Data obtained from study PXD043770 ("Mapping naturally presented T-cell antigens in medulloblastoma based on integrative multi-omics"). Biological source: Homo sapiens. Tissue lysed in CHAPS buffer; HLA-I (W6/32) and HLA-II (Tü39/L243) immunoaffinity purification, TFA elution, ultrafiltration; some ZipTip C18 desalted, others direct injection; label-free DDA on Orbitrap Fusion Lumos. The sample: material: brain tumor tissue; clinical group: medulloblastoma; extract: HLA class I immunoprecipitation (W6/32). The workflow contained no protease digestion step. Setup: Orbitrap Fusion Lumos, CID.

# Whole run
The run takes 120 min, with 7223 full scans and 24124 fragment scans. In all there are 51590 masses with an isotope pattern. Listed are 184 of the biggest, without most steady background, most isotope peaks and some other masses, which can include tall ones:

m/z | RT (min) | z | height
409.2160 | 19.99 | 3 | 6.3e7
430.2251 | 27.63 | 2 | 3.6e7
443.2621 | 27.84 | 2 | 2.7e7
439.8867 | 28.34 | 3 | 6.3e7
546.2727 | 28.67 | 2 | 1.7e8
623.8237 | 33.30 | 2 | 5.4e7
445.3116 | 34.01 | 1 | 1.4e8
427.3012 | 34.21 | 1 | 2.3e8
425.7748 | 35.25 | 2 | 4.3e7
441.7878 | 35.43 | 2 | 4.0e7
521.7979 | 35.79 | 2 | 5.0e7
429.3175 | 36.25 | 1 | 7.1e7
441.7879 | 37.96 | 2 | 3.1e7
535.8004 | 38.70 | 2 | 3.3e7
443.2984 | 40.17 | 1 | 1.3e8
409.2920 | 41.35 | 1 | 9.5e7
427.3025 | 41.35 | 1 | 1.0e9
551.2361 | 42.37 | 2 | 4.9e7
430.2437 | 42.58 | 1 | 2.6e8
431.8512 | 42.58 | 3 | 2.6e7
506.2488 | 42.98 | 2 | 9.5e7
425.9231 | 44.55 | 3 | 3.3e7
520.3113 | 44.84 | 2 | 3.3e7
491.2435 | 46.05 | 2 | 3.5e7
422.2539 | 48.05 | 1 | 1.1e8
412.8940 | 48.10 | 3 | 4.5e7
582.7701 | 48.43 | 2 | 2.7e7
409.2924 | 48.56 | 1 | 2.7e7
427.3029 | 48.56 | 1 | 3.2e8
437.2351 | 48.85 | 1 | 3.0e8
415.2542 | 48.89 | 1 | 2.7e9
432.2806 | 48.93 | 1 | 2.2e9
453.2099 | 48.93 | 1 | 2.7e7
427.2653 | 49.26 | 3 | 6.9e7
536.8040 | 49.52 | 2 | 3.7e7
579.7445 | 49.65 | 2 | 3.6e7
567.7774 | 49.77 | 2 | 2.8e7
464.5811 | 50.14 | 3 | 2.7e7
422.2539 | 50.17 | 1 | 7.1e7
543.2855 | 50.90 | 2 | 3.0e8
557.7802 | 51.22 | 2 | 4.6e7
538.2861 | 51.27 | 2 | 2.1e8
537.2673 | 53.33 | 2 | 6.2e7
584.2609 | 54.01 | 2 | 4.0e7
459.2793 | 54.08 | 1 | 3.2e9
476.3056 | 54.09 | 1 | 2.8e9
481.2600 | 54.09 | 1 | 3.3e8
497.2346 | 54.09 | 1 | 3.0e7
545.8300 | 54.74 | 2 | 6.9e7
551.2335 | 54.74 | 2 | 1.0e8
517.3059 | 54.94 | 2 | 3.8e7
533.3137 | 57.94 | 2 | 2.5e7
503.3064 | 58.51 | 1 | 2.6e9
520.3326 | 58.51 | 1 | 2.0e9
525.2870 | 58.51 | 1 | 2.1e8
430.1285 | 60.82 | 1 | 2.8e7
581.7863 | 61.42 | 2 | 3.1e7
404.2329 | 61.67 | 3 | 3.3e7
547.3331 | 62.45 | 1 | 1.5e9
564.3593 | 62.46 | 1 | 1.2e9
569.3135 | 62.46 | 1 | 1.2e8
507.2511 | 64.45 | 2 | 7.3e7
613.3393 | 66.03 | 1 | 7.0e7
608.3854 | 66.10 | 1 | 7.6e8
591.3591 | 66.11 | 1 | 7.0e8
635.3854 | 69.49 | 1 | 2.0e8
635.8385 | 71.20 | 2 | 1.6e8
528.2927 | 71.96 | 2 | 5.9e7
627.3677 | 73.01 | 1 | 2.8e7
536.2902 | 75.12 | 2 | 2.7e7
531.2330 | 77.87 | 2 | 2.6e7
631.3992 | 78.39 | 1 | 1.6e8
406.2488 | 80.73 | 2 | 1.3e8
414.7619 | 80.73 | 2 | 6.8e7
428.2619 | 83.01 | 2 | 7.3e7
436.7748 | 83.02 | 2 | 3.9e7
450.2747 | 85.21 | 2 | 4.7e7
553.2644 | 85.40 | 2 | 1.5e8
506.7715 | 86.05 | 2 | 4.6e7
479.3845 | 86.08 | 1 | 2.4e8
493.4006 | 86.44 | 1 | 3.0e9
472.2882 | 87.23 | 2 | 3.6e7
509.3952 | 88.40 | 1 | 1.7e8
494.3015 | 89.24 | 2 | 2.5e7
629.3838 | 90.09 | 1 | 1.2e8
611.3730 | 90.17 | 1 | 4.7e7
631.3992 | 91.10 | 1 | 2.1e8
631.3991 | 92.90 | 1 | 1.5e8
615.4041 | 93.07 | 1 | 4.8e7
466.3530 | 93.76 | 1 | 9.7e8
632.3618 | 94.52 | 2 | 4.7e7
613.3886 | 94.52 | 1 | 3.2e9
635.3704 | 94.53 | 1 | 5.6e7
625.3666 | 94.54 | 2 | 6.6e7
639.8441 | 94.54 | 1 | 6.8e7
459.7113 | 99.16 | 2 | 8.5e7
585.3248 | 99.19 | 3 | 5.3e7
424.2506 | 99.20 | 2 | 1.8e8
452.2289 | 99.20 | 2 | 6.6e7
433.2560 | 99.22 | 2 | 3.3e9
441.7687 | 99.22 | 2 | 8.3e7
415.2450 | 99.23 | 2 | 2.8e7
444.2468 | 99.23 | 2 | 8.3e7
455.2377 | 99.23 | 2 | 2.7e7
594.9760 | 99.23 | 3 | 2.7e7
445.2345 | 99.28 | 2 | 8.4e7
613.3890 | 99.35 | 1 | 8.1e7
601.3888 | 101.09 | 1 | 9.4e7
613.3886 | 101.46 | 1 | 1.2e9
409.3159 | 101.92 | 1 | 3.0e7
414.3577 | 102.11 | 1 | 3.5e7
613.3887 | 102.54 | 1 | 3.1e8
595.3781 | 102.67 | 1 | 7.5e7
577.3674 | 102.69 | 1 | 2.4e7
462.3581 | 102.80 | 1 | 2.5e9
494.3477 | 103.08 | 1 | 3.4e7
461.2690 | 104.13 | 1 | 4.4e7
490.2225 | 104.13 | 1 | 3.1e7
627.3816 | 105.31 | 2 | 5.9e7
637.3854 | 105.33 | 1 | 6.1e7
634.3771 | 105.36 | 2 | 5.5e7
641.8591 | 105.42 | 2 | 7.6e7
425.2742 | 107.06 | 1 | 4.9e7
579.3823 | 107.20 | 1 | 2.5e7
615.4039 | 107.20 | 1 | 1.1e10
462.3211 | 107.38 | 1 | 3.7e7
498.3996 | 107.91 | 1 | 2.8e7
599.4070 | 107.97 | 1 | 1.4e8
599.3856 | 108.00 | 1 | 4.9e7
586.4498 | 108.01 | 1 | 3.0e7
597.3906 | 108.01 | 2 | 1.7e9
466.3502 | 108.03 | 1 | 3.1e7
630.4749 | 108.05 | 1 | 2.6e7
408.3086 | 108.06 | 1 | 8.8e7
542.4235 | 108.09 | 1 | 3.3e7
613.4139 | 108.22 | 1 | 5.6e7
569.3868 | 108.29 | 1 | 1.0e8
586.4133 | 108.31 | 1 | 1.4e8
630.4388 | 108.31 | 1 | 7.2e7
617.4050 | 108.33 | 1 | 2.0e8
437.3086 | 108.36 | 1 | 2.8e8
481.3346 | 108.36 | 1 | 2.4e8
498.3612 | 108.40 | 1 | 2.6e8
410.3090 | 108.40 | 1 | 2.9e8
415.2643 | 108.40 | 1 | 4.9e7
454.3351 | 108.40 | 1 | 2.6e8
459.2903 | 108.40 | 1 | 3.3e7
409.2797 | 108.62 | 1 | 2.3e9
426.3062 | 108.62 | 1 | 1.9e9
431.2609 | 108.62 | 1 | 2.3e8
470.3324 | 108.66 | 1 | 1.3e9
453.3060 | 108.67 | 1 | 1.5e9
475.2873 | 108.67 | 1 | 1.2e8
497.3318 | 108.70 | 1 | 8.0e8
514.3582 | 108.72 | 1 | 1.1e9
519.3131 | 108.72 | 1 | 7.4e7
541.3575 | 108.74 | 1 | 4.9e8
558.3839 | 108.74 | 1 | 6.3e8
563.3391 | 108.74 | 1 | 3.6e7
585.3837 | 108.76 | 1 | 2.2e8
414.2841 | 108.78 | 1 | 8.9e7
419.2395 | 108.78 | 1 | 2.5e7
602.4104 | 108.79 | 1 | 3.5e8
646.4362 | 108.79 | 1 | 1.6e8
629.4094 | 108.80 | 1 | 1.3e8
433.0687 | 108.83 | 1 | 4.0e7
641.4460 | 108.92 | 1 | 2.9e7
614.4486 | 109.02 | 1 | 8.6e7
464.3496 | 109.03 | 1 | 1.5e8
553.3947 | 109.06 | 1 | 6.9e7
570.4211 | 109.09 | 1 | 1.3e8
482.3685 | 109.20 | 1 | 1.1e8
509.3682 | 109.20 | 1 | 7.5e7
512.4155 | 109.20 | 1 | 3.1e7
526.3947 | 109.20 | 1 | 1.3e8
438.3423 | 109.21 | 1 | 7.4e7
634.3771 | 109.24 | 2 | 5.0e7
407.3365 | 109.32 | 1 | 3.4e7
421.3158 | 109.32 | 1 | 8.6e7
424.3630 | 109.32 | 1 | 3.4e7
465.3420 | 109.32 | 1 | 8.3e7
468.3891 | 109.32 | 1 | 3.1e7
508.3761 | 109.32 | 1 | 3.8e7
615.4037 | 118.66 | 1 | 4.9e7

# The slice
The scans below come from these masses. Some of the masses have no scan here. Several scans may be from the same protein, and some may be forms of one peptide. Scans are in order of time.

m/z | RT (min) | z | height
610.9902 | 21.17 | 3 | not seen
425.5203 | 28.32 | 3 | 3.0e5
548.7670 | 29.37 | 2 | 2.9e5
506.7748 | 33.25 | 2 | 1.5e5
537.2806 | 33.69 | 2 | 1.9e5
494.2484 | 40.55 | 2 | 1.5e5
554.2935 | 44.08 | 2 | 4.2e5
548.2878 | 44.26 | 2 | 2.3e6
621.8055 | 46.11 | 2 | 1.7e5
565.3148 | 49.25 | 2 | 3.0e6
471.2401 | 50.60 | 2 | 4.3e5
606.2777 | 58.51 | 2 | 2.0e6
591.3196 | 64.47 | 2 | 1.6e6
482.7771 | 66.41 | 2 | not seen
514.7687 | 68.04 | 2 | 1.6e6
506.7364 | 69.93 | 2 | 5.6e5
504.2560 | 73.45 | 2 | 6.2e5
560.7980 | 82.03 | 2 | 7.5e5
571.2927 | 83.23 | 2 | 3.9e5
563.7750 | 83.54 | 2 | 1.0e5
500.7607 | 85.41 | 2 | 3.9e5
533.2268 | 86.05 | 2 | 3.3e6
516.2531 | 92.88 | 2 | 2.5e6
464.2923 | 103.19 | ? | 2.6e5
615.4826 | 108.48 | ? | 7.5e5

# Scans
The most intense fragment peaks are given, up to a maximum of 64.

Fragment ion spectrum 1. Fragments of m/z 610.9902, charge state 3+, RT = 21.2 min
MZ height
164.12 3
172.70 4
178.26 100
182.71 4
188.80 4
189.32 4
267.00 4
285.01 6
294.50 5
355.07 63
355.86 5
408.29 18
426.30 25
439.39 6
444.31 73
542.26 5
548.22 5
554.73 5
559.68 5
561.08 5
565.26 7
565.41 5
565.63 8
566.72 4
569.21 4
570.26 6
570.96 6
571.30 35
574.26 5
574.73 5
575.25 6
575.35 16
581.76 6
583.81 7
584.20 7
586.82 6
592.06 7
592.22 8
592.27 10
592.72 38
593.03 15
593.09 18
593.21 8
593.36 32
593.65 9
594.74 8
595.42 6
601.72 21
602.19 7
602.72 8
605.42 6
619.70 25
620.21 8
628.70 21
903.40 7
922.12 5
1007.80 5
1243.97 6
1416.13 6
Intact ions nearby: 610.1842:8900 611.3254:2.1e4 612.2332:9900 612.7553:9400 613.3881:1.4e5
Ion assignments: none
Candidates, best first: unidentified

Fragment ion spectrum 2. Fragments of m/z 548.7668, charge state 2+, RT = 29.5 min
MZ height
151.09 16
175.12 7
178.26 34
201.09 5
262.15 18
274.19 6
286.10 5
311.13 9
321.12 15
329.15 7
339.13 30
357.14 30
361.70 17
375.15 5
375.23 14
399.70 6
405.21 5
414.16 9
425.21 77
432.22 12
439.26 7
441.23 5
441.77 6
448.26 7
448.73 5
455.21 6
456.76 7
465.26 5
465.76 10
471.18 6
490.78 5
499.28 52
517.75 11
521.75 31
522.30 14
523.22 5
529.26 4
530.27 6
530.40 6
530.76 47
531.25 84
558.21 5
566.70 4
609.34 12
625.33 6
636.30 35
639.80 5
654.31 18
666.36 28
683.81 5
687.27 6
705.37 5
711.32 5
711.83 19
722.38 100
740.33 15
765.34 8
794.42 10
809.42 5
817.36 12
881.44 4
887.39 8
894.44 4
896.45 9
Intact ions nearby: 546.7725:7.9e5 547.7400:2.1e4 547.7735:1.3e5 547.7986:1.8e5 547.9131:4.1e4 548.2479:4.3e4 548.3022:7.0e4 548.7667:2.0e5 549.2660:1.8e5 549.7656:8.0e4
Ion assignments: 175.12 is y1, 262.15 is y2, 425.21 is y3, 625.33 is y5, 722.38 is y6, 361.70 is y6++, 809.42 is y7, 405.21 is y7++, 896.45 is y8, 448.73 is y8++, 201.09 is b2, 375.15 is b4, 357.14 is b4-H2O, 654.31 is b7-H2O
Candidates, best first:
1) EASSPSIYSR: 99%

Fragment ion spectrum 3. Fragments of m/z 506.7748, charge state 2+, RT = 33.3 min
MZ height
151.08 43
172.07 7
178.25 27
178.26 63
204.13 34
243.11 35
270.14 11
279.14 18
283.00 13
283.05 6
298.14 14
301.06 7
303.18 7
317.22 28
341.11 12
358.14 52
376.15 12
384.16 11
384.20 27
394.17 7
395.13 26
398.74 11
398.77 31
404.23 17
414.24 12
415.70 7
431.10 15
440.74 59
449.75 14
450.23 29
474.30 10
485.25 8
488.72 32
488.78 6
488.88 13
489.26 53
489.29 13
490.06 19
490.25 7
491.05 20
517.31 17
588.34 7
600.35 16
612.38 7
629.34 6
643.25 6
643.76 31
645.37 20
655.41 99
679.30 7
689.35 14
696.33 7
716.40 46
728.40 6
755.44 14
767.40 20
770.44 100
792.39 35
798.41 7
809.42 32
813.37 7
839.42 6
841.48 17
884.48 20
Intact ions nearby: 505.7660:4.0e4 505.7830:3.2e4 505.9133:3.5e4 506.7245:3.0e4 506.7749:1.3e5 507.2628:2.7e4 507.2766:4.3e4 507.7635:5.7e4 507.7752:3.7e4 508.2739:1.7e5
Ion assignments: 204.13 is y2, 317.22 is y3, 655.41 is y6, 770.44 is y7, 841.48 is y8, 449.75 is y9++, 172.07 is b2, 243.11 is b3, 358.14 is b4, 696.33 is b7, 809.42 is b8, 440.74 is y9-H2O++, 341.11 is b4-NH3, 679.30 is b7-NH3, 792.39 is b8-NH3
Candidates, best first:
1) NGADPQLLGK: 99%

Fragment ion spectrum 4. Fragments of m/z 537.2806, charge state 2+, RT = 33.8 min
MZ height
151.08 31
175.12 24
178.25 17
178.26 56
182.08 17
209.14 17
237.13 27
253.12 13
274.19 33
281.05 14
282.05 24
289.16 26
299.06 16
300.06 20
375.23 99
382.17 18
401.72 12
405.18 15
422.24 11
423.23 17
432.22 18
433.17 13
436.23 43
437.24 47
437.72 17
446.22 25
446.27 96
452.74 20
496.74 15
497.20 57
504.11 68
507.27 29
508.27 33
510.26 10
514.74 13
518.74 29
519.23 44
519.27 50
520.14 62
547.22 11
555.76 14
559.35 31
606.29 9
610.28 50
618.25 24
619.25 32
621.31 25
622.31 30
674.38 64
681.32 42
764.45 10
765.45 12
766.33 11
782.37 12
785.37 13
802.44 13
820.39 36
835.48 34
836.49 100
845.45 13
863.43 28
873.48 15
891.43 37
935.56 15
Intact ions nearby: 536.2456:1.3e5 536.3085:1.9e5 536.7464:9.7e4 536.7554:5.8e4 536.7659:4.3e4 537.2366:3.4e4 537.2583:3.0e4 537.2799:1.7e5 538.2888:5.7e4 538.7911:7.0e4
Ion assignments: none
Candidates, best first: no confident match

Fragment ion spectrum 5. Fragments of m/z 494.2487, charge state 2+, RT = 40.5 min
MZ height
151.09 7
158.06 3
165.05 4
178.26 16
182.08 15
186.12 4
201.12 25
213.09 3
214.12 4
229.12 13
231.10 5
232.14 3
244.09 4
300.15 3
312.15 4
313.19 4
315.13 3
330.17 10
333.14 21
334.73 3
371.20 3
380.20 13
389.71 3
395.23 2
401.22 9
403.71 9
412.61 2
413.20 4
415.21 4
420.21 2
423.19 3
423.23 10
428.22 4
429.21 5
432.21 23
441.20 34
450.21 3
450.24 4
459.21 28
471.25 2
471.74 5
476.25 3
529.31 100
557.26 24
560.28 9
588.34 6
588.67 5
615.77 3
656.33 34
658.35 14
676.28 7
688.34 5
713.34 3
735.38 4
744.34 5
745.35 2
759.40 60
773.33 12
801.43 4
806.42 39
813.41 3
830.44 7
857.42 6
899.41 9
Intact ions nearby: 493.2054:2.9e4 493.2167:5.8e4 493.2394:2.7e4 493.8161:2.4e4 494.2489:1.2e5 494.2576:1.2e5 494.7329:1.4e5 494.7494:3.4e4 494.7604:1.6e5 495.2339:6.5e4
Ion assignments: 182.08 is y1, 560.28 is y5, 688.34 is y6, 801.43 is y7, 401.22 is y7++, 300.15 is b3, 428.22 is b4, 735.38 is b7, 806.42 is b8, 403.71 is b8++
Candidates, best first:
1) GELQGHLAY: 90%
Apparently also in the isolation window: DITEPSIGR [z=2] - 229.12 is b2, 232.14 is y2, 330.17 is b3, 459.21 is b4, 529.31 is y5, 658.35 is y6, 759.40 is y7

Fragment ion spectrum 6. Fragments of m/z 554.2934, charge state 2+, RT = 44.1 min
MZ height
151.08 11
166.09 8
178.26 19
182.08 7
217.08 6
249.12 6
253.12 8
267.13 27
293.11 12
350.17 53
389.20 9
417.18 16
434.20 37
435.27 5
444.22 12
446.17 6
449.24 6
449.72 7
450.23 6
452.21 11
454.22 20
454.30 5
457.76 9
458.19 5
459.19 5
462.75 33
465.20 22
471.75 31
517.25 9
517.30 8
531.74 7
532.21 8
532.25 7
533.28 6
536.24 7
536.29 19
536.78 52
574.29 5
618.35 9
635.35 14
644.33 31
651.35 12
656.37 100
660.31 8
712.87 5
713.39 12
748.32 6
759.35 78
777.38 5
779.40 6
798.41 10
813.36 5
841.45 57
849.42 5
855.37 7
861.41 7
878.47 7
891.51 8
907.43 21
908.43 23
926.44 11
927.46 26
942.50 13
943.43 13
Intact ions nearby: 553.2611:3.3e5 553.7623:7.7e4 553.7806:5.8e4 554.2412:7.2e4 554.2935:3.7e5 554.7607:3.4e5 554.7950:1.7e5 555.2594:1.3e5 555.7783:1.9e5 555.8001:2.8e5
Ion assignments: 166.09 is y1, 267.13 is y2, 452.21 is y4, 891.51 is y8, 217.08 is b2, 444.22 is b4, 656.37 is b6, 713.39 is b7, 841.45 is b8, 942.50 is b9, 471.75 is b9++, 249.12 is y2-H2O, 434.20 is y4-H2O, 533.28 is y5-H2O, 462.75 is b9-H2O++
Candidates, best first:
1) SEARLVGQTF: 99%

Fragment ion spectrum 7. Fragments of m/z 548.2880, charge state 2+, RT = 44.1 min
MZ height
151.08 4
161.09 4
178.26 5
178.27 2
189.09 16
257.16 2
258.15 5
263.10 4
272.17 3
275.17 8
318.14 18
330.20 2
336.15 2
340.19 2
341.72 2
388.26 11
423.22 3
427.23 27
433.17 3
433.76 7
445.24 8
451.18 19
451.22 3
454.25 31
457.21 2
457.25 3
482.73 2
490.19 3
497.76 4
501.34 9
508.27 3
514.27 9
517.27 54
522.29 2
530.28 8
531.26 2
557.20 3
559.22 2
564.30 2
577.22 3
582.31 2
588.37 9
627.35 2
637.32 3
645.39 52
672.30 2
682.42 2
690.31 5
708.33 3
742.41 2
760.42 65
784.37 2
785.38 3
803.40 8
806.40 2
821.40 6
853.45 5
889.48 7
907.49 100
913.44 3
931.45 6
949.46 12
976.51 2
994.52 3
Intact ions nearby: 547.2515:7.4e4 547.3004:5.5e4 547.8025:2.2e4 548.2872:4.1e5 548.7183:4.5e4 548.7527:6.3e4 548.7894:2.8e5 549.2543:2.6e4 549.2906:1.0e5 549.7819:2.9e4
Ion assignments: 275.17 is y2, 388.26 is y3, 501.34 is y4, 588.37 is y5, 645.39 is y6, 760.42 is y7, 907.49 is y8, 454.25 is y8++, 994.52 is y9, 497.76 is y9++, 189.09 is b2, 336.15 is b3, 451.18 is b4, 708.33 is b7, 821.40 is b8, 949.46 is b9, 257.16 is y2-H2O, 258.15 is y2-NH3, 742.41 is y7-H2O, 889.48 is y8-H2O, 445.24 is y8-H2O++, 976.51 is y9-H2O, 318.14 is b3-H2O, 433.17 is b4-H2O, 490.19 is b5-H2O, 577.22 is b6-H2O, 690.31 is b7-H2O, 803.40 is b8-H2O, 931.45 is b9-H2O, 161.09 is a2, 263.10 is int(FD)
Candidates, best first:
1) TSFDGSLIQK: 99%

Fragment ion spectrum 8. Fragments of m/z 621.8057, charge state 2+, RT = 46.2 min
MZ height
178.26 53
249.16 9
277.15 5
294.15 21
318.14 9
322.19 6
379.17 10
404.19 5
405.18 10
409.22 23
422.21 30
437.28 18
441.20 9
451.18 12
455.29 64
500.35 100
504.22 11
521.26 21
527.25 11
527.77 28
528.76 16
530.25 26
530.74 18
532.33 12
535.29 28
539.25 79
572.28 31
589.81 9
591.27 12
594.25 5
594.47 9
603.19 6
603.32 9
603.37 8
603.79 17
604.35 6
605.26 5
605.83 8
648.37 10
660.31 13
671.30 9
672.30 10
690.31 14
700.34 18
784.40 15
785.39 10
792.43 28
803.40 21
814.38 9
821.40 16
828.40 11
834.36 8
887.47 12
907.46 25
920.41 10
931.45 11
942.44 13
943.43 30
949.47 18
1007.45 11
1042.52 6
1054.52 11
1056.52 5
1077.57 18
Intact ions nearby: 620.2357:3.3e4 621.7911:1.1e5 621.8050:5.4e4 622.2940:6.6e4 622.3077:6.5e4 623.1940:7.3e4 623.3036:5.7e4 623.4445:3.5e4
Compared with scan 7, this peptide measures about 147.04 Da heavier. Recurring here: scan 7's b4, b8 and b9. Moved by the same mass: scan 7's y2 to 422.21 (y3 here), y3 to 535.29 (y4 here), y4 to 648.37 (y5 here), y6 to 792.43 (y7 here), y7 to 907.46 (y8 here).
Ion assignments: 294.15 is y2, 422.21 is y3, 535.29 is y4, 648.37 is y5, 792.43 is y7, 907.46 is y8, 1054.52 is y9, 527.77 is y9++, 451.18 is b4, 821.40 is b8, 949.47 is b9, 1077.57 is b10, 404.19 is y3-H2O, 405.18 is y3-NH3, 318.14 is b3-H2O, 690.31 is b7-H2O, 803.40 is b8-H2O, 931.45 is b9-H2O, 589.81 is precursor-CH4SO++
Candidates, best first:
1) TSFDGSLIQKM(ox): 99%
Apparently also in the isolation window: GEIDQQYSRF [z=2] - 322.19 is y2, 409.22 is y3, 572.28 is y4, 671.30 is b6, 700.34 is y5, 828.40 is y6, 834.36 is b7, 943.43 is y7, 1056.52 is y8

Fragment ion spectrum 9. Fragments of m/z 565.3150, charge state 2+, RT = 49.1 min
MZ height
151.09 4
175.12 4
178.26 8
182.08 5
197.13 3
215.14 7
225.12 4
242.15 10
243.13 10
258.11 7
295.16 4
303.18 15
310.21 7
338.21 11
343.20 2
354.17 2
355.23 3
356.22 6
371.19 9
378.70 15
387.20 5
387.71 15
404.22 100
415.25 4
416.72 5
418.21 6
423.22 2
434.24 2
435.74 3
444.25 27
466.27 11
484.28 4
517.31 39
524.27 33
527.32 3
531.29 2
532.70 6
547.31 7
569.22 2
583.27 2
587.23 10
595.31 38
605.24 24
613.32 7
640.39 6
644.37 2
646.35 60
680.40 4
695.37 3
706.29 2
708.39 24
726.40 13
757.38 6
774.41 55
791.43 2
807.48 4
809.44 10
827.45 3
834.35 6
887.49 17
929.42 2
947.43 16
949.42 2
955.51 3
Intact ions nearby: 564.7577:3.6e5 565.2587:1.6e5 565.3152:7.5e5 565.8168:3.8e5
Ion assignments: 175.12 is y1, 303.18 is y2, 404.22 is y3, 517.31 is y4, 646.35 is y5, 774.41 is y6, 387.71 is y6++, 887.49 is y7, 444.25 is y7++, 243.13 is b2, 356.22 is b3, 484.28 is b4, 613.32 is b5, 726.40 is b6, 827.45 is b7, 955.51 is b8, 387.20 is y3-NH3, 757.38 is y6-NH3, 378.70 is y6-H2O++, 435.74 is y7-NH3++, 225.12 is b2-H2O, 338.21 is b3-H2O, 466.27 is b4-H2O, 595.31 is b5-H2O, 708.39 is b6-H2O, 809.44 is b7-H2O, 215.14 is a2, 242.15 is int(IQ), 258.11 is int(QE), 343.20 is int(ITQ), 355.23 is int(LIQ), 371.19 is int(IQE)
Candidates, best first:
1) ELIQEITQR: 99%

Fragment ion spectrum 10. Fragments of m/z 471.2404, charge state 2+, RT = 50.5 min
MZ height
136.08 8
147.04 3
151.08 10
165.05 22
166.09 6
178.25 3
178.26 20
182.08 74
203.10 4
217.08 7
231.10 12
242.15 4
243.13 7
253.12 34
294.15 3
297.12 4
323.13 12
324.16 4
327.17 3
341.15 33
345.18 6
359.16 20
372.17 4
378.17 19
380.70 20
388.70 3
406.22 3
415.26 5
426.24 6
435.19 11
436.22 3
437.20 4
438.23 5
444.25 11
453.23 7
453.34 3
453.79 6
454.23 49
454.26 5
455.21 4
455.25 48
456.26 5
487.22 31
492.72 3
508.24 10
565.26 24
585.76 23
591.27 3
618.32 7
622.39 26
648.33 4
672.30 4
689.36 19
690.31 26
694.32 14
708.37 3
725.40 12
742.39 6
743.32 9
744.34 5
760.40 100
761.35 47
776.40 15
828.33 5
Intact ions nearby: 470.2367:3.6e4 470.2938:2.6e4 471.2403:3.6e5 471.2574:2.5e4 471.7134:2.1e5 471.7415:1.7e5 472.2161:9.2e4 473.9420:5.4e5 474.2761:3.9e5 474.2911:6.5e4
Ion assignments: 182.08 is y1, 253.12 is y2, 324.16 is y3, 487.22 is y4, 618.32 is b6, 689.36 is b7, 760.40 is b8, 438.23 is b5-NH3, 742.39 is b8-H2O, 136.08 is imm. Y
Candidates, best first:
1) QVAGVYAAY: 75%
2) AGALAAYAAY: 20%
Apparently also in the isolation window: TEFGPGTAY [z=2] - 231.10 is b2, 378.17 is b3, 435.19 is b4, 508.24 is y5, 565.26 is y6, 690.31 is b7, 761.35 is b8

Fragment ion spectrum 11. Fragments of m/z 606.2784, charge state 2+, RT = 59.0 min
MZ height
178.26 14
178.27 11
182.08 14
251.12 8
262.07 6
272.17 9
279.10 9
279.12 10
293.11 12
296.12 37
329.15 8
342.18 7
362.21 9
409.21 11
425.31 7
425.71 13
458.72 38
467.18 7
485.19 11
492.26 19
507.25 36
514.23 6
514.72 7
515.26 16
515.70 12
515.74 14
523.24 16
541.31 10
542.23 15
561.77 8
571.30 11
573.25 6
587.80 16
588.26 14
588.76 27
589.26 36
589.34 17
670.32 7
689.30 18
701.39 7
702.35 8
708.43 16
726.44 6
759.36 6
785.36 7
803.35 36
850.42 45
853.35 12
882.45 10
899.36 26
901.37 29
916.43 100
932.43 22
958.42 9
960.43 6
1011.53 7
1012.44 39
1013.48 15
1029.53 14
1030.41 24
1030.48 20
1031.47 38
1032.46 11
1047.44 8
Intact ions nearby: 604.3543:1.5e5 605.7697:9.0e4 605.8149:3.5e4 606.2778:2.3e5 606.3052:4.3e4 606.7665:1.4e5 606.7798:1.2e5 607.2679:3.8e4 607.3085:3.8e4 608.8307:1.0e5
Ion assignments: 182.08 is y1, 296.12 is y2, 409.21 is y3, 670.32 is y5, 542.23 is b4, 689.30 is b5, 803.35 is b6, 916.43 is b7, 458.72 is b7++, 515.74 is b8++, 279.10 is y2-NH3, 342.18 is int(NIN)
Candidates, best first:
1) HFEQFNINY: 99%

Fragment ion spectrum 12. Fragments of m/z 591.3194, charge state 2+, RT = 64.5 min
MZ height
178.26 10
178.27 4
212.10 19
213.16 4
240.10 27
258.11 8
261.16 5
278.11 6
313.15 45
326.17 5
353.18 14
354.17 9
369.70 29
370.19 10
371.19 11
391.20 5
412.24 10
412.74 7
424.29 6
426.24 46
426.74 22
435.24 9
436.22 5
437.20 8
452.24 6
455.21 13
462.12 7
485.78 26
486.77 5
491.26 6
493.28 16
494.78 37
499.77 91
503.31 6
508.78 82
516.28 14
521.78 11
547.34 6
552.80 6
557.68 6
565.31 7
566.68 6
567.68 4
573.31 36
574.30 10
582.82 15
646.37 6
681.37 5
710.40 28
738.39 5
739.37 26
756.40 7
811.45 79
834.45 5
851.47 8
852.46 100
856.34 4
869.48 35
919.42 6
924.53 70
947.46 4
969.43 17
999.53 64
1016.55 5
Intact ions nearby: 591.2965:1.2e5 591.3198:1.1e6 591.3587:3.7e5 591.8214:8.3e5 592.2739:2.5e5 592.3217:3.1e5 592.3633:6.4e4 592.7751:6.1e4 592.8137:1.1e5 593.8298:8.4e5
Ion assignments: 313.15 is y2, 426.24 is y3, 710.40 is y5, 811.45 is y6, 924.53 is y7, 258.11 is b2, 371.19 is b3, 756.40 is b6, 869.48 is b7, 435.24 is b7++, 1016.55 is b8, 508.78 is b8++, 565.31 is y4-NH3, 240.10 is b2-H2O, 353.18 is b3-H2O, 354.17 is b3-NH3, 455.21 is b4-NH3, 738.39 is b6-H2O, 739.37 is b6-NH3, 369.70 is b6-H2O++, 370.19 is b6-NH3++, 851.47 is b7-H2O, 852.46 is b7-NH3, 426.74 is b7-NH3++, 999.53 is b8-NH3, 499.77 is b8-H2O++, 261.16 is int(LF)
Candidates, best first:
1) QEITQRLFF: 99%

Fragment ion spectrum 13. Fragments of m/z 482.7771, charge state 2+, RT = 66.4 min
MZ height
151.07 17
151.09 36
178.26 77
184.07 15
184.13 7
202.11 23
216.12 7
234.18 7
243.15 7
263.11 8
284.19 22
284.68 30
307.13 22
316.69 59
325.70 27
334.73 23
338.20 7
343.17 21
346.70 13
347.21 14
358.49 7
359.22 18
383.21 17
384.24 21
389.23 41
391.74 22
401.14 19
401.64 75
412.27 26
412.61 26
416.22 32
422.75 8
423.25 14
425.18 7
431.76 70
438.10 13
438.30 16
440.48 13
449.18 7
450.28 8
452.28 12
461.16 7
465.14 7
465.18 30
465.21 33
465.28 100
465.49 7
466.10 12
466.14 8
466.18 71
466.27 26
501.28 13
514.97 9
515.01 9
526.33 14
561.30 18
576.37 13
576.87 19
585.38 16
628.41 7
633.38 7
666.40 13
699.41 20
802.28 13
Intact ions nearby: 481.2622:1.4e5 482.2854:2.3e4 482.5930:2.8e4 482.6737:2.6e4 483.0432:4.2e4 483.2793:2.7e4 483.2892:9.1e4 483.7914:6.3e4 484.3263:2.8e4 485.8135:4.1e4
Ion assignments: none
Candidates, best first: none found

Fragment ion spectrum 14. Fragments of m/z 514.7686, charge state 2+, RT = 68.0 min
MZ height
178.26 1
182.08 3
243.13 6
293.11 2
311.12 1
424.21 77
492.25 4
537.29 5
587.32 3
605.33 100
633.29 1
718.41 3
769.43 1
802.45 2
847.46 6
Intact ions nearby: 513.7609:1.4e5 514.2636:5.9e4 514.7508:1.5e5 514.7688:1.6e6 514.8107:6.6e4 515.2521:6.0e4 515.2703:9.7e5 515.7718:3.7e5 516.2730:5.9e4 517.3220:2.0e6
Ion assignments: 182.08 is y1, 311.12 is y2, 424.21 is y3, 537.29 is y4, 492.25 is b5, 605.33 is b6, 718.41 is b7, 847.46 is b8, 293.11 is y2-H2O, 587.32 is b6-H2O, 243.13 is int(LE)
Candidates, best first:
1) VYSAAILEY: 99%

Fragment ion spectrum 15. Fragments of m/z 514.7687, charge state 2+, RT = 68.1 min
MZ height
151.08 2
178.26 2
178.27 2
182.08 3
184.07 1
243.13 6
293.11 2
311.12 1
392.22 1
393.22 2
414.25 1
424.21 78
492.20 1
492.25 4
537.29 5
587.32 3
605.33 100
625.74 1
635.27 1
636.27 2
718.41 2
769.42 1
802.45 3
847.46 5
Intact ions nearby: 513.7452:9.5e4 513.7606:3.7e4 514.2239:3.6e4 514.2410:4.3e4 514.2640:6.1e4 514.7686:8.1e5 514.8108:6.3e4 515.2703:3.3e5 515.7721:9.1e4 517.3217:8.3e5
Same precursor as scan 14 and at about the same time. The peaks in common include scan 14's b5, b6, b7, b8, y1, y2, y3 and y4.
Ion assignments: 182.08 is y1, 311.12 is y2, 424.21 is y3, 537.29 is y4, 492.25 is b5, 605.33 is b6, 718.41 is b7, 847.46 is b8, 293.11 is y2-H2O, 587.32 is b6-H2O, 243.13 is int(LE)
Candidates, best first:
1) VYSAAILEY: 99%

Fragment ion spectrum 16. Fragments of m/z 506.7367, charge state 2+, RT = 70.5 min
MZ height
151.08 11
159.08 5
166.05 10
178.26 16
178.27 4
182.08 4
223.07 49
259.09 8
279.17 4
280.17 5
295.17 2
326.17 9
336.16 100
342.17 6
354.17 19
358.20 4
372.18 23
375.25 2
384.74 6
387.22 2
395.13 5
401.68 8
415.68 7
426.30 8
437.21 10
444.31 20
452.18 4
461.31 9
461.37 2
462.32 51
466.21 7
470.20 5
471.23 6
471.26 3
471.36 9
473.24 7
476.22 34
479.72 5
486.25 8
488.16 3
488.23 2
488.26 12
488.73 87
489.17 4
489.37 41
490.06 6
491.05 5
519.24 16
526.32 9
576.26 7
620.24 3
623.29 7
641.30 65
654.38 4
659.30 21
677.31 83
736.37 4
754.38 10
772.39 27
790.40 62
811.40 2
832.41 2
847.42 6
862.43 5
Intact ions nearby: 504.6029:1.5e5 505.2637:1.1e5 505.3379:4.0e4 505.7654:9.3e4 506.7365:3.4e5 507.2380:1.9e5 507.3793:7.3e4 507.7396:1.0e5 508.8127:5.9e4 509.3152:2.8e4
Ion assignments: 166.05 is y1, 223.07 is y2, 336.16 is y3, 437.21 is y4, 641.30 is y6, 754.38 is y7, 259.09 is b2, 372.18 is b3, 519.24 is b4, 576.26 is b5, 677.31 is b6, 790.40 is b7, 847.42 is b8, 159.08 is y2-CH4SO, 476.22 is y5-H2O, 623.29 is y6-H2O, 736.37 is y7-H2O, 354.17 is b3-H2O, 659.30 is b6-H2O, 772.39 is b7-H2O
Candidates, best first:
1) EEIFGTIGM(ox): 99%

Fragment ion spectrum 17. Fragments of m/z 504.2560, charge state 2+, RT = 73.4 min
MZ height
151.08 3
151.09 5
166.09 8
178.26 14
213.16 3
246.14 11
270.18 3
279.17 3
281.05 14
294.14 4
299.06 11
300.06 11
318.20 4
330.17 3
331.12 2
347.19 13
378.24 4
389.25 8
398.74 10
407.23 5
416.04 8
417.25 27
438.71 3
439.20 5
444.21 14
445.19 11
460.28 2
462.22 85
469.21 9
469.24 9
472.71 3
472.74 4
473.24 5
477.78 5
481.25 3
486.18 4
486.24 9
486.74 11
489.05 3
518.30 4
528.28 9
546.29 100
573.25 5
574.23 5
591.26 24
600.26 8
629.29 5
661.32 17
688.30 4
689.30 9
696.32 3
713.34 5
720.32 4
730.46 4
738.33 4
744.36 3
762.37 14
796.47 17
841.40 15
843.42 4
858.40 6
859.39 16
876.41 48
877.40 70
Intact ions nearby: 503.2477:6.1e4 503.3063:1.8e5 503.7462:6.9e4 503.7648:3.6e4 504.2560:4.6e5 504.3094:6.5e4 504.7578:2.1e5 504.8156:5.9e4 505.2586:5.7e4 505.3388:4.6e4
Ion assignments: 246.14 is y2, 347.19 is y3, 462.22 is y4, 591.26 is y5, 738.33 is y6, 270.18 is b3, 417.25 is b4, 546.29 is b5, 661.32 is b6, 762.37 is b7, 876.41 is b8, 330.17 is y3-NH3, 444.21 is y4-H2O, 445.19 is y4-NH3, 573.25 is y5-H2O, 574.23 is y5-NH3, 720.32 is y6-H2O, 528.28 is b5-H2O, 744.36 is b7-H2O, 858.40 is b8-H2O, 859.39 is b8-NH3, 389.25 is a4, 518.30 is a5, 331.12 is int(DTN)
Candidates, best first:
1) VGLFEDTNL: 99%

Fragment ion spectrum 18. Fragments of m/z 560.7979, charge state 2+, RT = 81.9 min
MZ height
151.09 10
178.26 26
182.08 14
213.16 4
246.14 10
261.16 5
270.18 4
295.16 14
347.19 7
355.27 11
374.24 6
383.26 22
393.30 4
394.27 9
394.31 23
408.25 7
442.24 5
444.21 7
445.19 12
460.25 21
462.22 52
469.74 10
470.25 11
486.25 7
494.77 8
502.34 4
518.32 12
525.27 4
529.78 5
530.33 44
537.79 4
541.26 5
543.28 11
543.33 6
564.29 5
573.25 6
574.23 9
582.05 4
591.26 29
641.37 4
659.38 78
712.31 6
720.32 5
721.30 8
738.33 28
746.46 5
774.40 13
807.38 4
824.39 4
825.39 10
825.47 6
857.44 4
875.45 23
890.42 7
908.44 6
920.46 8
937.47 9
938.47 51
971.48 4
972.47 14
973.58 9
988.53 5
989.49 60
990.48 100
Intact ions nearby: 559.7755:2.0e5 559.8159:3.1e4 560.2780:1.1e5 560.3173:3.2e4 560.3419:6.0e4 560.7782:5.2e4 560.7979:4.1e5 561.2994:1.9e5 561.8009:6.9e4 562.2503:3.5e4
Relative to scan 17, the neutral mass is about 113.08 Da heavier. Shared peaks include that scan's y2, y3, y4, y5 and y6. Shifted by that mass: that scan's b3 to 383.26 (b4 here), b4 to 530.33 (b5 here), b5 to 659.38 (b6 here), b6 to 774.40 (b7 here), b7 to 875.45 (b8 here).
Ion assignments: 246.14 is y2, 347.19 is y3, 462.22 is y4, 591.26 is y5, 738.33 is y6, 908.44 is y8, 213.16 is b2, 270.18 is b3, 383.26 is b4, 530.33 is b5, 659.38 is b6, 774.40 is b7, 875.45 is b8, 989.49 is b9, 444.21 is y4-H2O, 445.19 is y4-NH3, 573.25 is y5-H2O, 574.23 is y5-NH3, 720.32 is y6-H2O, 721.30 is y6-NH3, 890.42 is y8-H2O, 990.48 is y9-NH3, 641.37 is b6-H2O, 857.44 is b8-H2O, 971.48 is b9-H2O, 972.47 is b9-NH3, 355.27 is a4, 502.34 is a5, 261.16 is int(LF)
Candidates, best first:
1) LVGLFEDTNL: 99%

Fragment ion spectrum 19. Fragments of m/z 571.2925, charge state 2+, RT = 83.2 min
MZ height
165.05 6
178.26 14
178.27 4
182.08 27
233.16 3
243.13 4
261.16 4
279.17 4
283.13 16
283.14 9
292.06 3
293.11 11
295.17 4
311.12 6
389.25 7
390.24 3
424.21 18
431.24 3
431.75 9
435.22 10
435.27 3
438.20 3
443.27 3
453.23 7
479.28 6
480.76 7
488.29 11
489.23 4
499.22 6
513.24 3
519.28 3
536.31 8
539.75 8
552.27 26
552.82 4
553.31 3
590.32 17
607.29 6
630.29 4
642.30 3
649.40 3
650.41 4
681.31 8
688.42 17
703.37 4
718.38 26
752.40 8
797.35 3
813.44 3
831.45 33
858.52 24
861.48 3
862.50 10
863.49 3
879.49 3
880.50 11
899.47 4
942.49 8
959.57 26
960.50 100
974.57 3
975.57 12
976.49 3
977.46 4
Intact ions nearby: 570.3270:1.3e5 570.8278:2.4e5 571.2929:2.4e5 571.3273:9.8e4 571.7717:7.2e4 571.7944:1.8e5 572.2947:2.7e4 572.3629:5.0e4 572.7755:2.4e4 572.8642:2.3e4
Ion assignments: 182.08 is y1, 311.12 is y2, 424.21 is y3, 552.27 is y4, 681.31 is y5, 261.16 is b2, 590.32 is b5, 718.38 is b6, 960.50 is b8, 293.11 is y2-H2O, 443.27 is b4-H2O, 942.49 is b8-H2O, 233.16 is a2, 243.13 is int(LE)
Candidates, best first:
1) IFSLEQLEY: 99%
Apparently also in the isolation window: KLFWLGLTY [z=2] - 283.13 is y2, 389.25 is b3, 453.23 is y4, 688.42 is b5, 752.40 is y6, 858.52 is b7, 899.47 is y7, 959.57 is b8

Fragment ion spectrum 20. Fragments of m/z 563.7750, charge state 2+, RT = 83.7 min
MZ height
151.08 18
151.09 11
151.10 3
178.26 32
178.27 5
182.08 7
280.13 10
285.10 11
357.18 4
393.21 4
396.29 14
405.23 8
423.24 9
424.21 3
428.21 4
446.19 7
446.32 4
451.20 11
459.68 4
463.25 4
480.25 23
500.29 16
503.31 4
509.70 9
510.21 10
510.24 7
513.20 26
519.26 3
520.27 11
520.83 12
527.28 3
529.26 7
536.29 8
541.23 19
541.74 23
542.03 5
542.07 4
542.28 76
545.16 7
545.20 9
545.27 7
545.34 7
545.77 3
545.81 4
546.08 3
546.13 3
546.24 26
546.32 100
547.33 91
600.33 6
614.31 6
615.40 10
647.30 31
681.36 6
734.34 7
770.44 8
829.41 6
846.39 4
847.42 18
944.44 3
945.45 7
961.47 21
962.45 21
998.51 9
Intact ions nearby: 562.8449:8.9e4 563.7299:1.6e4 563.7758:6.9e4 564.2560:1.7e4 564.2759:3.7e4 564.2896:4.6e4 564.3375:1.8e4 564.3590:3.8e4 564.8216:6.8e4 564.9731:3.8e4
Ion assignments: 280.13 is y2, 393.21 is y3, 480.25 is y4, 647.30 is b5, 734.34 is b6, 847.42 is b7, 961.47 is b8, 829.41 is b7-H2O, 944.44 is b8-NH3
Candidates, best first:
1) QEFLESLNF: 90%

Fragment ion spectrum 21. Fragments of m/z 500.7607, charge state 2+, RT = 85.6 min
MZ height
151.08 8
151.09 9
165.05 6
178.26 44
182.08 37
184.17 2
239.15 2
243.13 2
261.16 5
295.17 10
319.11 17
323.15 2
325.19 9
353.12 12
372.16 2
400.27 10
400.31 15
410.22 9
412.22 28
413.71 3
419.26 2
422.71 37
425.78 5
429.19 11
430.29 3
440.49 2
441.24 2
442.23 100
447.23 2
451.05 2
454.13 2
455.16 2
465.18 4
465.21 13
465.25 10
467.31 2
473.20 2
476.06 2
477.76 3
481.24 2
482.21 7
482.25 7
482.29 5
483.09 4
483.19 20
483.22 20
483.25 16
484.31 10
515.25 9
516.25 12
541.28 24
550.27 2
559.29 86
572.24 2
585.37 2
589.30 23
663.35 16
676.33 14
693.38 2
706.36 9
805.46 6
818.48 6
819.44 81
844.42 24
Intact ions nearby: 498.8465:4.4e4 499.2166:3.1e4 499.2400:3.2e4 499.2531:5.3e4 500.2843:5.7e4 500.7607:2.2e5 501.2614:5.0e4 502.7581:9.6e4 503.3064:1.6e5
Ion assignments: 182.08 is y1, 295.17 is y2, 442.23 is y3, 589.30 is y4, 676.33 is y5, 844.42 is y7, 325.19 is b4, 412.22 is b5, 559.29 is b6, 706.36 is b7, 819.44 is b8, 541.28 is b6-H2O, 261.16 is int(FL), 550.27 is int(PASFF), 663.35 is int(PASFFL)
Candidates, best first:
1) GVPASFFLY: 99%

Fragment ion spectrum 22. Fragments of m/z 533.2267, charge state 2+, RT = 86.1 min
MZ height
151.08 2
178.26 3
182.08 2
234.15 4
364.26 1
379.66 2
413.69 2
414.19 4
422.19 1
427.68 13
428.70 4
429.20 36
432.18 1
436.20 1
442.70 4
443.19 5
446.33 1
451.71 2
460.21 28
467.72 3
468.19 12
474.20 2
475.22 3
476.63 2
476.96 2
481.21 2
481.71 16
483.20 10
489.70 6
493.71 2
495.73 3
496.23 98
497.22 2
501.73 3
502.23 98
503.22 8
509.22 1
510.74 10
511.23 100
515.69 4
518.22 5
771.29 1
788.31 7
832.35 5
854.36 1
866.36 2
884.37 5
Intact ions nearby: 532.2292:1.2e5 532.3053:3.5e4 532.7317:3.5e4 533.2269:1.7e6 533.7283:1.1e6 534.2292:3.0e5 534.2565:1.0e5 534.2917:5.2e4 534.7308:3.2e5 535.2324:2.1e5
Ion assignments: none
Candidates, best first: none found

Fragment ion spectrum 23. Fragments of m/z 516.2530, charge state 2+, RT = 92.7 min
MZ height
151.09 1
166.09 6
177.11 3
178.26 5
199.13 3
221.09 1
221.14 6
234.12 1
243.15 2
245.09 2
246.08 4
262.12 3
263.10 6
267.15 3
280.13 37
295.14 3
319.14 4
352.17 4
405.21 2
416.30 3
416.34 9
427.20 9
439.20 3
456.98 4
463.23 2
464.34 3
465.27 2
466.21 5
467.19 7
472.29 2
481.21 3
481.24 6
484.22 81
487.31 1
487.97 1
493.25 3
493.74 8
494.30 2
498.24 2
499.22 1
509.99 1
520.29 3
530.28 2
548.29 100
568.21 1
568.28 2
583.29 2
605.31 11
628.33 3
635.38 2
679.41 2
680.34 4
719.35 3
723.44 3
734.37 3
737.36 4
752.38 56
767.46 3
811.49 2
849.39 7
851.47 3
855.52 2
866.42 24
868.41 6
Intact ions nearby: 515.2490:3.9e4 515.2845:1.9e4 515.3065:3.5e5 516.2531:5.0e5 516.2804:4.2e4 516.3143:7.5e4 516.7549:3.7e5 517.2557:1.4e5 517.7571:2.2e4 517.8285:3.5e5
Ion assignments: 166.09 is y1, 280.13 is y2, 427.20 is y3, 484.22 is y4, 583.29 is y5, 680.34 is y6, 737.36 is y7, 295.14 is b2, 352.17 is b3, 548.29 is b5, 605.31 is b6, 752.38 is b7, 866.42 is b8, 262.12 is y2-H2O, 263.10 is y2-NH3, 466.21 is y4-H2O, 467.19 is y4-NH3, 530.28 is b5-H2O, 734.37 is b7-H2O, 849.39 is b8-NH3, 267.15 is a2, 520.29 is a5, 319.14 is int(GFN)
Candidates, best first:
1) FFGPVGFNF: 99%
Apparently also in the isolation window: SFGLYGLLY [z=2] - 405.21 is b4, 465.27 is y4, 568.28 is b5, 628.33 is y5, 851.47 is b8

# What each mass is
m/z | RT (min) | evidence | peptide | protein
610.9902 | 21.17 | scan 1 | no label | -
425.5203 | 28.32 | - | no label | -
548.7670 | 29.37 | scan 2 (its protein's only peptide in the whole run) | EASSPSIYSR | FLT4 (rests on one peptide)
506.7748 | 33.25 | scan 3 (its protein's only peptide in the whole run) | NGADPQLLGK | ANKRA2 (rests on one peptide)
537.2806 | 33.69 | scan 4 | no label | -
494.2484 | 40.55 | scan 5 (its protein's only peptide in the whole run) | GELQGHLAY | NFIC (rests on one peptide)
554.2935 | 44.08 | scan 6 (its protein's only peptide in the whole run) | SEARLVGQTF | NHSL2 (rests on one peptide)
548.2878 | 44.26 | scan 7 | TSFDGSLIQK | ZBTB33
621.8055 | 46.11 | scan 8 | TSFDGSLIQKM(ox) | ZBTB33
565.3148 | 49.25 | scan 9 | ELIQEITQR | RDX
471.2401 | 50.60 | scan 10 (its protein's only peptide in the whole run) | QVAGVYAAY (uncertain) | ABHD6, if the peptide is right (rests on one peptide)
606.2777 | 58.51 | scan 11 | HFEQFNINY | MYO10
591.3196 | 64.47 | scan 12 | QEITQRLFF | RDX
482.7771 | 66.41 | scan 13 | no label | -
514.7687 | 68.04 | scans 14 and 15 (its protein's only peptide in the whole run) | VYSAAILEY | H2AZ1 (or a close relative) (rests on one peptide)
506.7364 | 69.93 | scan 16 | EEIFGTIGM(ox) | PRMT1
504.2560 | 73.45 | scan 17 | VGLFEDTNL | H3-3A (or a close relative)
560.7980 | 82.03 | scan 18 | LVGLFEDTNL | H3-3A (or a close relative)
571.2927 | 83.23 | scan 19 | IFSLEQLEY | MYO10
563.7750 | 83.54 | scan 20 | QEFLESLNF | MYO10
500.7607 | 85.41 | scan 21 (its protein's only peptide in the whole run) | GVPASFFLY | MADD (rests on one peptide)
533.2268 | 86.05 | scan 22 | no label | -
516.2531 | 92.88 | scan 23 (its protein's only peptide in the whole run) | FFGPVGFNF | DERL2 (rests on one peptide)
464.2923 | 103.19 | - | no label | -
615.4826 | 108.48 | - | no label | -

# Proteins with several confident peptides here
- Scans 7 and 8: 2 peptides of Transcriptional regulator Kaiso (ZBTB33, Q86T24). These scans cover residues 365-375 of its 672 residues.
- Scans 9 and 12: 2 peptides of Radixin (RDX, P35241). These scans cover residues 92-103 of its 583 residues.
- Scans 11, 19 and 20: 3 peptides of Unconventional myosin-X (MYO10, Q9HD67). These scans cover residues 445-453, 466-474 and 939-947 of its 2058 residues.
- Scans 17 and 18: 2 peptides of Histone H3.3 (H3-3A, P84243). These scans cover residues 101-110 of its 136 residues. Each could also come from a close relative.